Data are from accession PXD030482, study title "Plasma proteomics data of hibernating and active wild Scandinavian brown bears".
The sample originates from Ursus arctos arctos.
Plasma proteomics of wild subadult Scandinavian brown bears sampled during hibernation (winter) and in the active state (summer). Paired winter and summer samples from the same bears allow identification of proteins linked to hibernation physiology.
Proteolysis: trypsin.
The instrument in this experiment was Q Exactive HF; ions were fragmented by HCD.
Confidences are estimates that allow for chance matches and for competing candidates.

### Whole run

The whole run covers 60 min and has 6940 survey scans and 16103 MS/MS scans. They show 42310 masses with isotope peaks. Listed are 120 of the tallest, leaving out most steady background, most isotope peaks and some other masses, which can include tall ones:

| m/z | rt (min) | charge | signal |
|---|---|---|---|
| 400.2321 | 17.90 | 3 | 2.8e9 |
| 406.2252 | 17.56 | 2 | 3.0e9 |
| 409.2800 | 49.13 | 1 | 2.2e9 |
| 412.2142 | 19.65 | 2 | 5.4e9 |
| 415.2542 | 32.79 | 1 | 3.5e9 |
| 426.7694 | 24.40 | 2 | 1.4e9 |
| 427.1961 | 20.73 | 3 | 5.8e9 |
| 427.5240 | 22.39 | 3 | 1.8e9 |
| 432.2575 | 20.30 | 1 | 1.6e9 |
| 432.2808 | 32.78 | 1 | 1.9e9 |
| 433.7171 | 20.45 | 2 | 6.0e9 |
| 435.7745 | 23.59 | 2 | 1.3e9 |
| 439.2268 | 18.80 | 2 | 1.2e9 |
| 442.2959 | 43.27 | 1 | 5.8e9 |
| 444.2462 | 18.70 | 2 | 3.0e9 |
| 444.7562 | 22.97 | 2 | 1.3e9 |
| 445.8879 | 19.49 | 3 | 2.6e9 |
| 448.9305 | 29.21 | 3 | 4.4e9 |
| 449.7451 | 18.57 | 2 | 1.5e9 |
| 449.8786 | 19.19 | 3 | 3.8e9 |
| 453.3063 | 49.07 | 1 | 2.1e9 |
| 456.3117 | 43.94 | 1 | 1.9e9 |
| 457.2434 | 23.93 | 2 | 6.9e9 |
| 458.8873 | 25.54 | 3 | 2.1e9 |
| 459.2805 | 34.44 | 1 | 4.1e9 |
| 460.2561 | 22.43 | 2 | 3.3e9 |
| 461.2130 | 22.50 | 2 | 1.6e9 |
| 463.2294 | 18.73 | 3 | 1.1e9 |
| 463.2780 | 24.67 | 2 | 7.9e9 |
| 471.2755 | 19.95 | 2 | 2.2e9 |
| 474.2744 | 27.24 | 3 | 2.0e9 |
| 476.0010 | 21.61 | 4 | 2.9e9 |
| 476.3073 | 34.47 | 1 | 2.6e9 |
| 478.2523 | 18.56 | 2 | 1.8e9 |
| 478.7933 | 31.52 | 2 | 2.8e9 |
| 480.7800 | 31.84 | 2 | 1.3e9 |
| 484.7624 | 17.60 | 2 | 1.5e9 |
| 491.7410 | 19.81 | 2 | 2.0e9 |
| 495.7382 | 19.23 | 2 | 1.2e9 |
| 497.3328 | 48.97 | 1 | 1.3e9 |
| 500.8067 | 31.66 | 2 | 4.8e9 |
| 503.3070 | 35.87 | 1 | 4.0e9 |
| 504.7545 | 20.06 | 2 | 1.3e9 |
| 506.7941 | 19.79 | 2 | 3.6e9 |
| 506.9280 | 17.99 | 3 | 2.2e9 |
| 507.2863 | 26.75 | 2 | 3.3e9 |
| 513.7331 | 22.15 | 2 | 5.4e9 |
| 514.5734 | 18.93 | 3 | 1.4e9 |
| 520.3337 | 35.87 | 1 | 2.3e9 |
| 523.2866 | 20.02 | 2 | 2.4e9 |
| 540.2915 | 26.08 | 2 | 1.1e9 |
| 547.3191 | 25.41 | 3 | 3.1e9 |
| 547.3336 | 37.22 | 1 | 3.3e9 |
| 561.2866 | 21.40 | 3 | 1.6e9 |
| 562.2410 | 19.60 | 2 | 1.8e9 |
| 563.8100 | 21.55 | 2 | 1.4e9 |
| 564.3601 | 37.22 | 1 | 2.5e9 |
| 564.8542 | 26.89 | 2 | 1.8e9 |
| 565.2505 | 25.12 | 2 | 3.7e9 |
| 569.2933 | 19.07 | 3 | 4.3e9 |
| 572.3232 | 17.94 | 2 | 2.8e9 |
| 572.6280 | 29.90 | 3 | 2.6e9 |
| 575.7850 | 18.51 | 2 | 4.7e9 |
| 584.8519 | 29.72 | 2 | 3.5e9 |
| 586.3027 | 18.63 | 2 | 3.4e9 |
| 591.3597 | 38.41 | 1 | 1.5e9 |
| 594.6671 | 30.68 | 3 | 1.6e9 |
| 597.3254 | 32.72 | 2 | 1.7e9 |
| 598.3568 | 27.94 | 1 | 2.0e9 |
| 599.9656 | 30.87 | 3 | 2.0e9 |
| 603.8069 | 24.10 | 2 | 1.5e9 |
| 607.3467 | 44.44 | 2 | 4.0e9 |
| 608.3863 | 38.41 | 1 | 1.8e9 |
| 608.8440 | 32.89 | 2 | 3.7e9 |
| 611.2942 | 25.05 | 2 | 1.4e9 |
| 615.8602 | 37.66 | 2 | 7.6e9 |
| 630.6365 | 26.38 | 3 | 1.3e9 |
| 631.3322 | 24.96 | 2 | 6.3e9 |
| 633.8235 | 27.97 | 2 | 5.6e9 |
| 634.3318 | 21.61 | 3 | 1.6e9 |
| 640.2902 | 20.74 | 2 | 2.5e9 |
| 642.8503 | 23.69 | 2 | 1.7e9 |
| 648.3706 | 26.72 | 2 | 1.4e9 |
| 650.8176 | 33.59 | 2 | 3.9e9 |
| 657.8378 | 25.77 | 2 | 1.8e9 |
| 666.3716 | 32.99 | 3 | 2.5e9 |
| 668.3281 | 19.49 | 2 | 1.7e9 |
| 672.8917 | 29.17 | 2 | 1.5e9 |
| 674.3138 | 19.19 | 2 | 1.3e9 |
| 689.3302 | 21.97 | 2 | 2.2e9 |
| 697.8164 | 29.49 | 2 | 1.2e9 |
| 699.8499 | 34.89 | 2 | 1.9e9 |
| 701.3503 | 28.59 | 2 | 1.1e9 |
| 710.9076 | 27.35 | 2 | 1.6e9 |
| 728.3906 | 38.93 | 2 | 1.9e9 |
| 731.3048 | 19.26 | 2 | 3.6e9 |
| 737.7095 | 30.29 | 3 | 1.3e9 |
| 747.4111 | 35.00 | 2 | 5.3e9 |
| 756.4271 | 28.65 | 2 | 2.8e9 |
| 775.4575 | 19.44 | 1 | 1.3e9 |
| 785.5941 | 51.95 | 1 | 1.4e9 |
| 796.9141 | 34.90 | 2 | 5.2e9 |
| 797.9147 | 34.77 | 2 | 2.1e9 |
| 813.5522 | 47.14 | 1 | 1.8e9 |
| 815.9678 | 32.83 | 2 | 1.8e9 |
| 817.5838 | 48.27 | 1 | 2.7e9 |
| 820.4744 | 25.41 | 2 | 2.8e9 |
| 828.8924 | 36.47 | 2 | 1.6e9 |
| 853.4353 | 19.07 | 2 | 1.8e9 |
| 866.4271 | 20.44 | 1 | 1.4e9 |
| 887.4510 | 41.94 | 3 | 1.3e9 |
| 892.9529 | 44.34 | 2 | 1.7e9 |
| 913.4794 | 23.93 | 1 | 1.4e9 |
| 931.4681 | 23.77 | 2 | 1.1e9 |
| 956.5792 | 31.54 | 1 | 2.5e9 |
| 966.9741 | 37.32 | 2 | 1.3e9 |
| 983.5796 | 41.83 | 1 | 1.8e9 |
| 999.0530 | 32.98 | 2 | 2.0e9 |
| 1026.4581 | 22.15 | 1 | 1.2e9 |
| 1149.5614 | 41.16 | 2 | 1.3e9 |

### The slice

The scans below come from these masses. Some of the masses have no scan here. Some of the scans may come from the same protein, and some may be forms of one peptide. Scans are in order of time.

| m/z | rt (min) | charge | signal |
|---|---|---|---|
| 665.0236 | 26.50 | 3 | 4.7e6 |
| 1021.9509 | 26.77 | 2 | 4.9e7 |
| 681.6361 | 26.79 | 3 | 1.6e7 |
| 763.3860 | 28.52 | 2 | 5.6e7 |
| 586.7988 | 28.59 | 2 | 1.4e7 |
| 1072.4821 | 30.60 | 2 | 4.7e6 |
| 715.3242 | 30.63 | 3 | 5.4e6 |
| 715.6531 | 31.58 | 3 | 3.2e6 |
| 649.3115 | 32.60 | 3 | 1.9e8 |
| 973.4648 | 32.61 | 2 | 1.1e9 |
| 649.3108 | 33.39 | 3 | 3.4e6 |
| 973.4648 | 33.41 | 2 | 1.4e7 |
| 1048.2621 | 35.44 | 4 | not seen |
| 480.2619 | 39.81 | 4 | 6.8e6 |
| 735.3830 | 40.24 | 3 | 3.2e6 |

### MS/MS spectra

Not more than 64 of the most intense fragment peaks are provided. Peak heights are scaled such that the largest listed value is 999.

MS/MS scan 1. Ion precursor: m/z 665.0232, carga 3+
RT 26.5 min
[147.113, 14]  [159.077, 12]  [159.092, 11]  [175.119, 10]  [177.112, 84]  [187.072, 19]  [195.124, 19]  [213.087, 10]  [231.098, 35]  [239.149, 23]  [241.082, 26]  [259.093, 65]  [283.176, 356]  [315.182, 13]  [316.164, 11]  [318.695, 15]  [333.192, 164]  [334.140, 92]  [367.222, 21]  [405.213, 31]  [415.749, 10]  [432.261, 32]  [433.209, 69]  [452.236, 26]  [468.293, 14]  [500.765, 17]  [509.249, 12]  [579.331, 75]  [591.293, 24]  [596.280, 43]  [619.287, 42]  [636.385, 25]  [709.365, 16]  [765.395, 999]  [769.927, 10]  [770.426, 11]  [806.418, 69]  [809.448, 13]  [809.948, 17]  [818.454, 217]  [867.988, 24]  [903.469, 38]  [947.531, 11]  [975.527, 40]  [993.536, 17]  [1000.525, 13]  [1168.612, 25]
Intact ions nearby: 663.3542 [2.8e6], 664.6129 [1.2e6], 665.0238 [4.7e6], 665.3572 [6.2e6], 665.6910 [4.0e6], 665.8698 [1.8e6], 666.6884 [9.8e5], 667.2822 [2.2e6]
Fragment ions:
| m/z | ion |
|---|---|
| 818.454 | y16^2+ |
| 806.418 | y8 |
| 259.093 | b2 |
| 596.280 | y6 |
| 975.527 | b9-H2O |
| 903.469 | y9 |
| 231.098 | a2 |
| 452.236 | y9^2+ |
| 241.082 | b2-H2O |
| 636.385 | int. PTLRPA |
| 1168.612 | y12 |
| 867.988 | y17^2+ |
| 809.948 | y16-NH3^2+ |
| 500.765 | y10^2+ |
| 993.536 | b9 |
| 709.365 | y7 |
| 468.293 | int. PTLR |
| 809.448 | y16-H2O^2+ |
| 1000.525 | y10 |
| 509.249 | y5 |
| 770.426 | y15^2+ iso1 |
| 769.927 | y15^2+ |
| 175.119 | y1 |
Candidate peptides:
- EEVPTLRPAPPPISGGGYR | 0.99
Protein: Fibrinogen beta chain (FGB, A0A8M1FDK5, Ursus maritimus)

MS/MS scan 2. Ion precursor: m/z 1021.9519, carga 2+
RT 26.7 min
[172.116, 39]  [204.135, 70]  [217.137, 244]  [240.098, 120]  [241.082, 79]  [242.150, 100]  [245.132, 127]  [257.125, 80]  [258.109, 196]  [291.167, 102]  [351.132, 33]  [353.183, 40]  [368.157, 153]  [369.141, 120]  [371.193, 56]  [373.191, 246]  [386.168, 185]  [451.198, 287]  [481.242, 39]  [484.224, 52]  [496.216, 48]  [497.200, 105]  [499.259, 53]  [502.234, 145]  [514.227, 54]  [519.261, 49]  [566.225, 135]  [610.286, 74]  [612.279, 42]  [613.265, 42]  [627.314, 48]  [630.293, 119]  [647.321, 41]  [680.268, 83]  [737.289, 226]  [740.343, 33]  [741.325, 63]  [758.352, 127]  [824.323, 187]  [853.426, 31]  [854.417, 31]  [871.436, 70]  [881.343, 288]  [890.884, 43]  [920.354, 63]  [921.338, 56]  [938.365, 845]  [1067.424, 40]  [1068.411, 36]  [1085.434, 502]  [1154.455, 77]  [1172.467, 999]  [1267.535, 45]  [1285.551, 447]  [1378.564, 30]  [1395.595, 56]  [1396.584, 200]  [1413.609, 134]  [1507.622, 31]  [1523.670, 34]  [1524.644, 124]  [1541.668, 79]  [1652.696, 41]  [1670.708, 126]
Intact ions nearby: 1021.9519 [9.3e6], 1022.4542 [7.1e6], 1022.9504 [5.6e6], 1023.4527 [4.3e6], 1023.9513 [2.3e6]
Fragment ions:
| m/z | ion |
|---|---|
| 1172.467 | y12 |
| 938.365 | y10 |
| 1085.434 | y11 |
| 1285.551 | y13 |
| 881.343 | y9 |
| 451.198 | y4 |
| 373.191 | b3 |
| 217.137 | a2 |
| 737.289 | y7 |
| 1396.584 | y14-NH3 |
| 258.109 | int. QE |
| 824.323 | y8 |
| 386.168 | int. QEQ |
| 368.157 | int. QEQ-H2O |
| 502.234 | b4 |
| 566.225 | y5 |
| 1413.609 | y14 |
| 245.132 | b2 |
| 758.352 | b6 |
| 1670.708 | y16 |
| 1524.644 | y15-NH3 |
| 240.098 | int. QE-H2O |
| 630.293 | b5 |
| 291.167 | y3 |
| 242.150 | int. LQ |
| 680.268 | y6 |
| 257.125 | int. QQ |
| 1541.668 | y15 |
| 1154.455 | y12-H2O |
| 871.436 | b7 |
| 204.135 | y2 |
| 920.354 | y10-H2O |
| 741.325 | b6-NH3 |
| 921.338 | y10-NH3 |
| 371.193 | int. LQE |
| 1395.595 | y14-H2O |
| 514.227 | int. QEQQ |
| 484.224 | b4-H2O |
| 1267.535 | y13-H2O |
| 890.884 | y17-H2O^2+ |
| 613.265 | b5-NH3 |
| 612.279 | b5-H2O |
| 1652.696 | y16-H2O |
| 353.183 | int. LQE-H2O |
| 1067.424 | y11-H2O |
| 1068.411 | y11-NH3 |
| 1523.670 | y15-H2O |
| 740.343 | b6-H2O |
| 853.426 | b7-H2O |
| 854.417 | b7-NH3 |
Candidate peptides:
- MLQEQQLSFGGSGNDC[Carbamidomethyl]SGK | 0.99
Protein: Serotransferrin (TF, A0A452RUE7, Ursus americanus)

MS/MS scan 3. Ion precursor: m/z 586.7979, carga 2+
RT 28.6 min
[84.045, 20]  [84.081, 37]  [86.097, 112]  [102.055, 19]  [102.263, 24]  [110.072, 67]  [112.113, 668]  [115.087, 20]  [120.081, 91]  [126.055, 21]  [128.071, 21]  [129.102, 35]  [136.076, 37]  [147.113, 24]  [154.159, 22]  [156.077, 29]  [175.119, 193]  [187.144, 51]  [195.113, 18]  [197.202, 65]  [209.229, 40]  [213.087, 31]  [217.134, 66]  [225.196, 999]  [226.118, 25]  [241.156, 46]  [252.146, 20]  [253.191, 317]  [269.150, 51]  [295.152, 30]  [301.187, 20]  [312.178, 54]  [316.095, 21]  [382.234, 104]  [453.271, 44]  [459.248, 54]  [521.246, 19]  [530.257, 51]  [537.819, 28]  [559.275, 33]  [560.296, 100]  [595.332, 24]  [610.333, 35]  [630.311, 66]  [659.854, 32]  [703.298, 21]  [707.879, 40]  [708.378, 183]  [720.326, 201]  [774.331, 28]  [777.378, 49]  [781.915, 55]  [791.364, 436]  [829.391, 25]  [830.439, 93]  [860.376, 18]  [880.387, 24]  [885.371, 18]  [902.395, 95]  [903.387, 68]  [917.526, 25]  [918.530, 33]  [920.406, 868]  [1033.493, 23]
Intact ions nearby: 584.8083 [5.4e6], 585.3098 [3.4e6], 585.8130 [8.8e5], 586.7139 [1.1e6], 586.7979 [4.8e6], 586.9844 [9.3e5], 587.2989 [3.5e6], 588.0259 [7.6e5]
Fragment ions:
| m/z | ion |
|---|---|
| 225.196 | a2 |
| 920.406 | y7 |
| 112.113 | a1 |
| 791.364 | y6 |
| 253.191 | b2 |
| 720.326 | y5 |
| 175.119 | y1 |
| 86.097 | Imm-L/I |
| 382.234 | b3 |
| 560.296 | y4 |
| 902.395 | y7-H2O |
| 120.081 | Imm-F |
| 903.387 | y7-NH3 |
| 110.072 | Imm-H |
| 459.248 | y3 |
| 312.178 | y2 |
| 453.271 | b4 |
| 295.152 | y2-NH3 |
| 774.331 | y6-NH3 |
| 1033.493 | y8 |
| 703.298 | y5-NH3 |
| 84.045 | Imm-E-H2O |
| 102.055 | Imm-E |
Candidate peptides:
- [Delta:H(2)C(2)]-LLEAC[Carbamidomethyl]TFHR | 0.80
Protein: Serotransferrin (TF, A0A452RUE7, Ursus americanus), if the peptide is right

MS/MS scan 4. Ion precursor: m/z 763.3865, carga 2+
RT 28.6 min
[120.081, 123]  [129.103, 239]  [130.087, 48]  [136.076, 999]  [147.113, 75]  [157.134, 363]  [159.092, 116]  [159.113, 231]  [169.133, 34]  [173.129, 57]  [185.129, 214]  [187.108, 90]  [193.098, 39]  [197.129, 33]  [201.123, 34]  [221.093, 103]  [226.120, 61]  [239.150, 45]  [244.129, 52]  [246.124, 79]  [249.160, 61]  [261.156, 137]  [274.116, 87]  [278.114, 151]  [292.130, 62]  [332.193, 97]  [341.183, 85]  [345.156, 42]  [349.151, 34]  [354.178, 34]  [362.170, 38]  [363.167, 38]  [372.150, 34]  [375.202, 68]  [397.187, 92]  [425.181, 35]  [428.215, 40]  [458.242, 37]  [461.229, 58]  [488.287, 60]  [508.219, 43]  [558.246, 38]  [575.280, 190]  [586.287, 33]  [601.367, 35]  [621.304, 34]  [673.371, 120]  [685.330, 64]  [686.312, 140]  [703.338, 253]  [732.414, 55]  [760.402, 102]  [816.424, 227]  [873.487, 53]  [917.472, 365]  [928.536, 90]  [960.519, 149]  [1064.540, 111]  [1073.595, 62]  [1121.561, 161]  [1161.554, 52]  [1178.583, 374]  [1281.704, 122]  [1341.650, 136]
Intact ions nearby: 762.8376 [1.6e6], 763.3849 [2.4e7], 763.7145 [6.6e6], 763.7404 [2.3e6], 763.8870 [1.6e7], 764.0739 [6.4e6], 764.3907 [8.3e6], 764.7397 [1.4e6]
Fragment ions:
| m/z | ion |
|---|---|
| 136.076 | Imm-Y |
| 1178.583 | y11 |
| 917.472 | y8 |
| 157.134 | a2 |
| 703.338 | y6 |
| 129.103 | y1-H2O |
| 816.424 | y7 |
| 185.129 | b2 |
| 575.280 | y5 |
| 1121.561 | y10 |
| 278.114 | int. YGG |
| 686.312 | y6-NH3 |
| 261.156 | y2 |
| 1341.650 | y12 |
| 120.081 | Imm-F |
| 1064.540 | y9 |
| 221.093 | int. YG |
| 332.193 | y3 |
| 147.113 | y1 |
| 685.330 | y6-H2O |
| 1161.554 | y11-NH3 |
| 244.129 | y2-NH3 |
| 130.087 | y1-NH3 |
| 193.098 | int. YG-CO |
| 363.167 | int. GGFT |
| 425.181 | int. YGGF |
| 372.150 | int. QNE |
Candidate peptides:
- ALYGGFTIQNEANK | 0.99
Protein: Fibrinogen beta chain (FGB, A0A8M1FDK5, Ursus maritimus)

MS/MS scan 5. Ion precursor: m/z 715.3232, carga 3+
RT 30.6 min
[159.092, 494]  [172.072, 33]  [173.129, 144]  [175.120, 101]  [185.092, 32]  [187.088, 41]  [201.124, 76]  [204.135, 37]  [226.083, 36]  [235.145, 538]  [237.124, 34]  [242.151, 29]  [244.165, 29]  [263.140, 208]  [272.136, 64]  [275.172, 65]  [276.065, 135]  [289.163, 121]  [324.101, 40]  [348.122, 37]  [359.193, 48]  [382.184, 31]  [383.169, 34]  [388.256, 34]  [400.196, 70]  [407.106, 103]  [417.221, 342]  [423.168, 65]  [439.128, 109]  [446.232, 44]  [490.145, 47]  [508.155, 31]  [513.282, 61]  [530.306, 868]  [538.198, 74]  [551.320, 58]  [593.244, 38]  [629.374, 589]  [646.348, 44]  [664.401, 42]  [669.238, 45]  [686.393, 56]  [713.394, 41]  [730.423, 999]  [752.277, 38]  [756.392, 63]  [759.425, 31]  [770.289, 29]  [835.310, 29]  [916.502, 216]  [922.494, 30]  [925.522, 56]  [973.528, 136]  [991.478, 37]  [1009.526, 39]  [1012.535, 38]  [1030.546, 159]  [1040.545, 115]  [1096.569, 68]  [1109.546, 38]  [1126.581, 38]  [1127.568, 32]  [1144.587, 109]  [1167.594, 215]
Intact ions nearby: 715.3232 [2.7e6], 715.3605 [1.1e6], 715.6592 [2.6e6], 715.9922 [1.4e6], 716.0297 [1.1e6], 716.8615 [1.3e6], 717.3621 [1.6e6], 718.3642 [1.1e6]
Fragment ions:
| m/z | ion |
|---|---|
| 730.423 | y6 |
| 530.306 | y4 |
| 629.374 | y5 |
| 235.145 | a2 |
| 159.092 | Imm-W |
| 417.221 | y3 |
| 916.502 | y7 |
| 263.140 | b2 |
| 1030.546 | y9 |
| 173.129 | int. TV-CO |
| 973.528 | y8 |
| 276.065 | int. C[Carbamidomethyl]D |
| 289.163 | y2 |
| 439.128 | int. YC[Carbamidomethyl]D |
| 1144.587 | y10 |
| 407.106 | int. C[Carbamidomethyl]DM |
| 175.120 | y1 |
| 201.124 | int. TV |
| 538.198 | b4 |
| 400.196 | y3-NH3 |
| 423.168 | b3 |
| 272.136 | y2-NH3 |
| 513.282 | y4-NH3 |
| 669.238 | b5 |
| 713.394 | y6-NH3 |
| 324.101 | int. YC[Carbamidomethyl] |
| 1012.535 | y9-H2O |
| 1126.581 | y10-H2O |
| 752.277 | b6-H2O |
| 348.122 | int. DMT |
| 172.072 | int. NG |
| 1127.568 | y10-NH3 |
| 508.155 | int. C[Carbamidomethyl]DMT |
| 242.151 | int. IQ |
| 770.289 | b6 |
Candidate peptides:
- VYC[Carbamidomethyl]DMTTENGGWTVIQNR | 0.99
Protein: Fibrinogen beta chain (FGB, A0A8M1FDK5, Ursus maritimus)

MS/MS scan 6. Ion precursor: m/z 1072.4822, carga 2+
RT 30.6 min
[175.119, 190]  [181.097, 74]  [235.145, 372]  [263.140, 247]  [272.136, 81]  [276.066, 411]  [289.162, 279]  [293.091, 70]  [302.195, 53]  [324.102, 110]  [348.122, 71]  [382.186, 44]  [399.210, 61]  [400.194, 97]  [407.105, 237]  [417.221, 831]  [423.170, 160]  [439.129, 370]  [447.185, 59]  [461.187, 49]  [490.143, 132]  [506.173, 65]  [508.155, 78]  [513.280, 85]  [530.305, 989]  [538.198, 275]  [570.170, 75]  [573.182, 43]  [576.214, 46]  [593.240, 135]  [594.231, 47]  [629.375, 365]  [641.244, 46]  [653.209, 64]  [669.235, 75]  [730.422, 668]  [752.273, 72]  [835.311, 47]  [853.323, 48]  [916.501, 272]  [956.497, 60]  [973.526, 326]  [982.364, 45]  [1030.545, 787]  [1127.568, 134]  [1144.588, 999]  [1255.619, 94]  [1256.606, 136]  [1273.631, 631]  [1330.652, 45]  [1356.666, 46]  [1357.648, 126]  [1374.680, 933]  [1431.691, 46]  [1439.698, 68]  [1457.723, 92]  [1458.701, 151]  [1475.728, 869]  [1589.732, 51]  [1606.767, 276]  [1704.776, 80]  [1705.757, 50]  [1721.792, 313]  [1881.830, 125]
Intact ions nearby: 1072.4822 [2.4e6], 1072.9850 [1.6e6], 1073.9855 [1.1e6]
Same neutral mass as scan 5, at another charge and at about the same time. Shared peaks include scan 5's y3, y4, y5, y6, y7, y8, y9 and y10.
Fragment ions:
| m/z | ion |
|---|---|
| 1144.588 | y10 |
| 530.305 | y4 |
| 1374.680 | y12 |
| 1475.728 | y13 |
| 417.221 | y3 |
| 1030.545 | y9 |
| 730.422 | y6 |
| 1273.631 | y11 |
| 276.066 | int. C[Carbamidomethyl]D |
| 235.145 | a2 |
| 439.129 | int. YC[Carbamidomethyl]D |
| 629.375 | y5 |
| 973.526 | y8 |
| 1721.792 | y15 |
| 289.162 | y2 |
| 1606.767 | y14 |
| 538.198 | b4 |
| 916.501 | y7 |
| 263.140 | b2 |
| 407.105 | int. C[Carbamidomethyl]DM |
| 175.119 | y1 |
| 423.170 | b3 |
| 1458.701 | y13-NH3 |
| 1256.606 | y11-NH3 |
| 1127.568 | y10-NH3 |
| 1357.648 | y12-NH3 |
| 1881.830 | y16 |
| 324.102 | int. YC[Carbamidomethyl] |
| 400.194 | y3-NH3 |
| 1255.619 | y11-H2O |
| 1457.723 | y13-H2O |
| 513.280 | y4-NH3 |
| 272.136 | y2-NH3 |
| 1704.776 | y15-NH3 |
| 508.155 | int. C[Carbamidomethyl]DMT |
| 570.170 | int. YC[Carbamidomethyl]DM |
| 669.235 | b5 |
| 752.273 | b6-H2O |
| 348.122 | int. DMT |
| 399.210 | y3-H2O |
| 956.497 | y8-NH3 |
| 1589.732 | y14-NH3 |
| 853.323 | b7-H2O |
| 1356.666 | y12-H2O |
| 641.244 | a5 |
| 982.364 | b8-H2O |
Candidate peptides:
- VYC[Carbamidomethyl]DMTTENGGWTVIQNR | 0.99
Protein: Fibrinogen beta chain (FGB, A0A8M1FDK5, Ursus maritimus)

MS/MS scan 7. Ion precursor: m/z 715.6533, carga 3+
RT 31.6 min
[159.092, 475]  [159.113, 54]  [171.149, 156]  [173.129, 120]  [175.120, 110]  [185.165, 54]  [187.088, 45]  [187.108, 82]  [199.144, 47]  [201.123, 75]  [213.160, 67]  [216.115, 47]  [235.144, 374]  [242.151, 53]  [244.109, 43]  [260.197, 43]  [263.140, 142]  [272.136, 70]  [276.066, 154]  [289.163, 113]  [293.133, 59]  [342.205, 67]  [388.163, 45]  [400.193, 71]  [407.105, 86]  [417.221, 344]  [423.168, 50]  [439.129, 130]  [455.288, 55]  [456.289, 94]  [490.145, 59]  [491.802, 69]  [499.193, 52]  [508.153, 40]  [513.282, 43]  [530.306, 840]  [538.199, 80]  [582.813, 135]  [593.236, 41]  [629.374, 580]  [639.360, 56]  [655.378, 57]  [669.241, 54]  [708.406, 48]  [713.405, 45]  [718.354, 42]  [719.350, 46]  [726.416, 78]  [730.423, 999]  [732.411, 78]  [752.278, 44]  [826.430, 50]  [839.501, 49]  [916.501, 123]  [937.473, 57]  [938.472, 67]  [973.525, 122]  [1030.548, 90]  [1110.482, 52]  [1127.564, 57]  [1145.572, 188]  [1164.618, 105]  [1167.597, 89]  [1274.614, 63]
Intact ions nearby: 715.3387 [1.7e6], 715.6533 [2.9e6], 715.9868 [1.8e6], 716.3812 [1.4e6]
Relative to scan 6, this peptide measures about 0.99 Da heavier. Recurring here: scan 6's y2, y3, y4, y5, y6, y7, y8 and y9. Shifted by that mass: that scan's y10 to 1145.572, y11 to 1274.614.
Fragment ions:
| m/z | ion |
|---|---|
| 730.423 | y6 |
| 530.306 | y4 |
| 629.374 | y5 |
| 159.092 | Imm-W |
| 235.144 | a2 |
| 417.221 | y3 |
| 1145.572 | y10 |
| 276.066 | int. C[Carbamidomethyl]D |
| 263.140 | b2 |
| 439.129 | int. YC[Carbamidomethyl]D |
| 916.501 | y7 |
| 973.525 | y8 |
| 173.129 | int. TV-CO |
| 289.163 | y2 |
| 175.120 | y1 |
| 1030.548 | y9 |
| 407.105 | int. C[Carbamidomethyl]DM |
| 538.199 | b4 |
| 201.123 | int. TV |
| 400.193 | y3-NH3 |
| 272.136 | y2-NH3 |
| 213.160 | int. VI |
| 1274.614 | y11 |
| 1127.564 | y10-H2O |
| 185.165 | int. VI-CO |
| 669.241 | b5 |
| 242.151 | int. IQ |
| 423.168 | b3 |
| 216.115 | int. GW-CO |
| 752.278 | b6-H2O |
| 513.282 | y4-NH3 |
| 244.109 | int. GW |
| 508.153 | int. C[Carbamidomethyl]DMT |
Candidate peptides:
- VYC[Carbamidomethyl]DMTTEN[Deamidated]GGWTVIQNR | 0.99
Protein: Fibrinogen beta chain (FGB, A0A8M1FDK5, Ursus maritimus)

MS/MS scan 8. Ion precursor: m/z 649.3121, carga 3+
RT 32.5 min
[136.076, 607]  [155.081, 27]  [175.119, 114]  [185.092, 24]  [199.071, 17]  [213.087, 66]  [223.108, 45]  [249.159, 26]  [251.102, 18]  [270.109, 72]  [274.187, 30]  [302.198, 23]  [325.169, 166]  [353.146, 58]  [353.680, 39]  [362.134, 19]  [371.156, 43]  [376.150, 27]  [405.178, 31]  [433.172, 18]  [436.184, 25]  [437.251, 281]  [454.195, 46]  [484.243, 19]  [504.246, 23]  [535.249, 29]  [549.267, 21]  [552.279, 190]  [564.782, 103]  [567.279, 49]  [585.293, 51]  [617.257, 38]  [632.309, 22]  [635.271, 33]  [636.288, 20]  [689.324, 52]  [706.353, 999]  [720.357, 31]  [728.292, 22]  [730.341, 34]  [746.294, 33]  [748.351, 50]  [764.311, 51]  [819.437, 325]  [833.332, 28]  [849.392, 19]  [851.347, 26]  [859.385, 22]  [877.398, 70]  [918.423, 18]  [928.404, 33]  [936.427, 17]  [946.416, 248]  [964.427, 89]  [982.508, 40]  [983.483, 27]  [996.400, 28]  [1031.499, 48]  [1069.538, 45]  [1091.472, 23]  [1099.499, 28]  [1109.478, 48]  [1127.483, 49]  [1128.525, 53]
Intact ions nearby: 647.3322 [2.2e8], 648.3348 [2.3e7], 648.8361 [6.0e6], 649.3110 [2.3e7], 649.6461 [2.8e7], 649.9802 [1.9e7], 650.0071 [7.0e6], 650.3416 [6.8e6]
Fragment ions:
| m/z | ion |
|---|---|
| 706.353 | y6 |
| 136.076 | Imm-Y |
| 819.437 | y7 |
| 437.251 | y3 |
| 946.416 | b9-H2O |
| 552.279 | y4 |
| 325.169 | y5^2+ |
| 175.119 | y1 |
| 964.427 | b9 |
| 270.109 | int. PDG |
| 877.398 | b8 |
| 213.087 | int. PD |
| 689.324 | y6-NH3 |
| 585.293 | b6 |
| 748.351 | b7 |
| 567.279 | b6-H2O |
| 1127.483 | b10 |
| 1109.478 | b10-H2O |
| 1069.538 | y9 |
| 223.108 | int. SY-CO |
| 371.156 | int. PDGT |
| 982.508 | y8 |
| 353.680 | y6^2+ |
| 730.341 | b7-H2O |
| 635.271 | int. PDGTTY |
| 720.357 | a7 |
| 274.187 | y2 |
| 535.249 | y4-NH3 |
| 1099.499 | a10 |
| 376.150 | int. PDY |
| 155.081 | int. GP |
| 185.092 | int. PD-CO |
| 859.385 | b8-H2O |
| 632.309 | y5-NH3 |
| 484.243 | b5 |
| 433.172 | int. GPDY |
| 251.102 | int. SY |
| 936.427 | a9 |
Candidate peptides:
- LPDGTTYESYLGPDYVR | 0.99
Protein: Serotransferrin (TF, A0A452RUE7, Ursus americanus)

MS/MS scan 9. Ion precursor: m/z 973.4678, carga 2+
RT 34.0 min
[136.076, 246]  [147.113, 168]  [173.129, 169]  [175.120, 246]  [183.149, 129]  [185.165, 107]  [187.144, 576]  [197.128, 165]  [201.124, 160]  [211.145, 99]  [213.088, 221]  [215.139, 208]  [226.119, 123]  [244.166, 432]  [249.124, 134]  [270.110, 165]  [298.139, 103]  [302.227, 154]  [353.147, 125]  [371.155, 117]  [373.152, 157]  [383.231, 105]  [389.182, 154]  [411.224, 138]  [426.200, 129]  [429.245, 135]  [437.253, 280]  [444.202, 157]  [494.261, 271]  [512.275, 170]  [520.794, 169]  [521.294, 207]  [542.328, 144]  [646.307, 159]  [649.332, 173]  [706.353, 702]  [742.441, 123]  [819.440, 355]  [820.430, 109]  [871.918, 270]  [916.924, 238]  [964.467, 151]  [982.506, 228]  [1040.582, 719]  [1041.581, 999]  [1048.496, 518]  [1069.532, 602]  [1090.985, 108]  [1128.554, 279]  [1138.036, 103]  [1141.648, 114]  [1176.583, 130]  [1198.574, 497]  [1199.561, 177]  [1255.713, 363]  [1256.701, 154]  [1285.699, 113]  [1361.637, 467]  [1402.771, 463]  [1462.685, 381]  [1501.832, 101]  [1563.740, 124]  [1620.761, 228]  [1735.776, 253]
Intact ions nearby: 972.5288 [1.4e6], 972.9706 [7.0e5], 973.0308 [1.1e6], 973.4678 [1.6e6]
Same neutral mass as scan 8, at another charge, but 2 min later. Recurring here: scan 8's y1, y3, y6, y7, y8 and y9.
Fragment ions:
| m/z | ion |
|---|---|
| 706.353 | y6 |
| 1069.532 | y9 |
| 1198.574 | y10 |
| 1361.637 | y11 |
| 1462.685 | y12 |
| 819.440 | y7 |
| 437.253 | y3 |
| 1735.776 | y15 |
| 136.076 | Imm-Y |
| 175.120 | y1 |
| 916.924 | y16^2+ |
| 982.506 | y8 |
| 1620.761 | y14 |
| 649.332 | y5 |
| 270.110 | int. PDG |
| 964.467 | p-H2O^2+ |
| 183.149 | a2 |
| 1563.740 | y13 |
| 371.155 | int. PDGT |
| 211.145 | b2 |
Candidate peptides:
- LPDGTTYESYLGPDYVR | 0.99
Protein: Serotransferrin (TF, A0A452RUE7, Ursus americanus)

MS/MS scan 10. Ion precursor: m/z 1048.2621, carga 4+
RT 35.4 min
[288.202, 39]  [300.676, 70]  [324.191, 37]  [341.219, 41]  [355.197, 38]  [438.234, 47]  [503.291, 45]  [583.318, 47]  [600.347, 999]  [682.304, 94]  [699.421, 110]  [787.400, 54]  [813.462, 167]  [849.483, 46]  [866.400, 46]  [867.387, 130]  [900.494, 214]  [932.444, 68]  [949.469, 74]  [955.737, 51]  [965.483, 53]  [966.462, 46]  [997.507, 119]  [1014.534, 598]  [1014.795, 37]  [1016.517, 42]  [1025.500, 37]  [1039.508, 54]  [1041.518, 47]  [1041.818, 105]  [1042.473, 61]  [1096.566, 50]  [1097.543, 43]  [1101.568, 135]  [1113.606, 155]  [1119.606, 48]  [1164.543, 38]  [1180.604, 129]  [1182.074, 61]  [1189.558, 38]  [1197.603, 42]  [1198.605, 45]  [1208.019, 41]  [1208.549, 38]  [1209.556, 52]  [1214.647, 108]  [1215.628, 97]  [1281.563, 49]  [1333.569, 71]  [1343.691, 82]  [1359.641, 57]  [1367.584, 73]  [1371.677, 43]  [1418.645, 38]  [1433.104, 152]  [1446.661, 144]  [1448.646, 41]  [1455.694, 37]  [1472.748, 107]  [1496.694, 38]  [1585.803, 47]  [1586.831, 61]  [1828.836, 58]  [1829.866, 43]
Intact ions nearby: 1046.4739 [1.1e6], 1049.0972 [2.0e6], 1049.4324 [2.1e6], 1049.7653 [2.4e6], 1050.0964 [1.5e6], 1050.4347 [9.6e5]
Fragment ions:
| m/z | ion |
|---|---|
| 600.347 | y5 |
| 1014.534 | y9 |
| 900.494 | y8 |
| 813.462 | y7 |
| 1113.606 | y10 |
| 867.387 | b8-NH3 |
| 997.507 | y9-NH3 |
| 699.421 | y6 |
| 1214.647 | y11 |
| 1472.748 | y13 |
| 682.304 | b6-NH3 |
| 1343.691 | y12 |
| 949.469 | b24^3+ |
| 300.676 | y5^2+ |
| 965.483 | b9-H2O |
| 1209.556 | b11-NH3 |
| 1096.566 | y10-NH3 |
| 1585.803 | y14 |
| 583.318 | y5-NH3 |
| 438.234 | b4-H2O |
| 866.400 | b8-H2O |
| 966.462 | b9-NH3 |
| 503.291 | y4 |
| 1198.605 | y11-NH3 iso1 |
| 1097.543 | b10 |
| 1197.603 | y11-NH3 |
| 341.219 | b3 |
| 288.202 | y2 |
| 1208.549 | b11-H2O |
| 1164.543 | b20^2+ |
| 1455.694 | y13-NH3 |
| 324.191 | b3-NH3 |
Candidate peptides:
- QVIDNENAVNEYSSELEKHQLYIEETVNSNVPTNLR selected as M+1 | 0.30
- QVIDNENAVN[Deamidated]EYSSELEKHQLYIEETVNSNVPTNLR | 0.15
- QVIDNENAVNEYSSELEKHQ[Deamidated]LYIEETVNSNVPTNLR | 0.15
Protein: Fibrinogen beta chain (FGB, A0A8M1FDK5, Ursus maritimus), if the peptide is right

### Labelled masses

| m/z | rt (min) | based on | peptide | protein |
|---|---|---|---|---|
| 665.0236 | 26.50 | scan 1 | EEVPTLRPAPPPISGGGYR | FGB |
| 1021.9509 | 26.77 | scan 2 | MLQEQQLSFGGSGNDC[Carbamidomethyl]SGK | Serotransferrin (A0A452RUE7) |
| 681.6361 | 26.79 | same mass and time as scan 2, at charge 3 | MLQEQQLSFGGSGNDC[Carbamidomethyl]SGK | Serotransferrin (A0A452RUE7) |
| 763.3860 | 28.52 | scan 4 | ALYGGFTIQNEANK | FGB |
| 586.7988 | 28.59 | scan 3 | [Delta:H(2)C(2)]-LLEAC[Carbamidomethyl]TFHR (uncertain) | Serotransferrin (A0A452RUE7), if the peptide is right |
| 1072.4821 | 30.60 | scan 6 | VYC[Carbamidomethyl]DMTTENGGWTVIQNR | FGB |
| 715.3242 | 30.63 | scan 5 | VYC[Carbamidomethyl]DMTTENGGWTVIQNR | FGB |
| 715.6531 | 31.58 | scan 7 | VYC[Carbamidomethyl]DMTTEN[Deamidated]GGWTVIQNR | FGB |
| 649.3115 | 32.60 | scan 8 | LPDGTTYESYLGPDYVR | Serotransferrin (A0A452RUE7) |
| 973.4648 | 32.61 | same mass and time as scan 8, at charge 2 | LPDGTTYESYLGPDYVR | Serotransferrin (A0A452RUE7) |
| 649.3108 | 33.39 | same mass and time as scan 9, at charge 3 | LPDGTTYESYLGPDYVR | Serotransferrin (A0A452RUE7) |
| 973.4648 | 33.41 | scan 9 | LPDGTTYESYLGPDYVR | Serotransferrin (A0A452RUE7) |
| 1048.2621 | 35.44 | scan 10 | QVIDNENAVNEYSSELEKHQLYIEETVNSNVPTNLR selected as M+1 (only a guess) | FGB, if the peptide is right |
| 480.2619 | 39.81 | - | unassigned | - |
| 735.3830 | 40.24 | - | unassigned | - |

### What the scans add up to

- Scans 1, 4, 5, 6 and 7: 3 peptides of Fibrinogen beta chain (FGB, A0A8M1FDK5, Ursus maritimus). These scans cover residues 135-153, 349-366 and 435-448 of its 572 residues. Scan 10 may belong here too.
- Scans 2, 8 and 9: 2 peptides of Serotransferrin (TF, A0A452RUE7, Ursus americanus). These scans cover residues 630-648 and 671-687 of its 709 residues. Scan 3 may belong here too.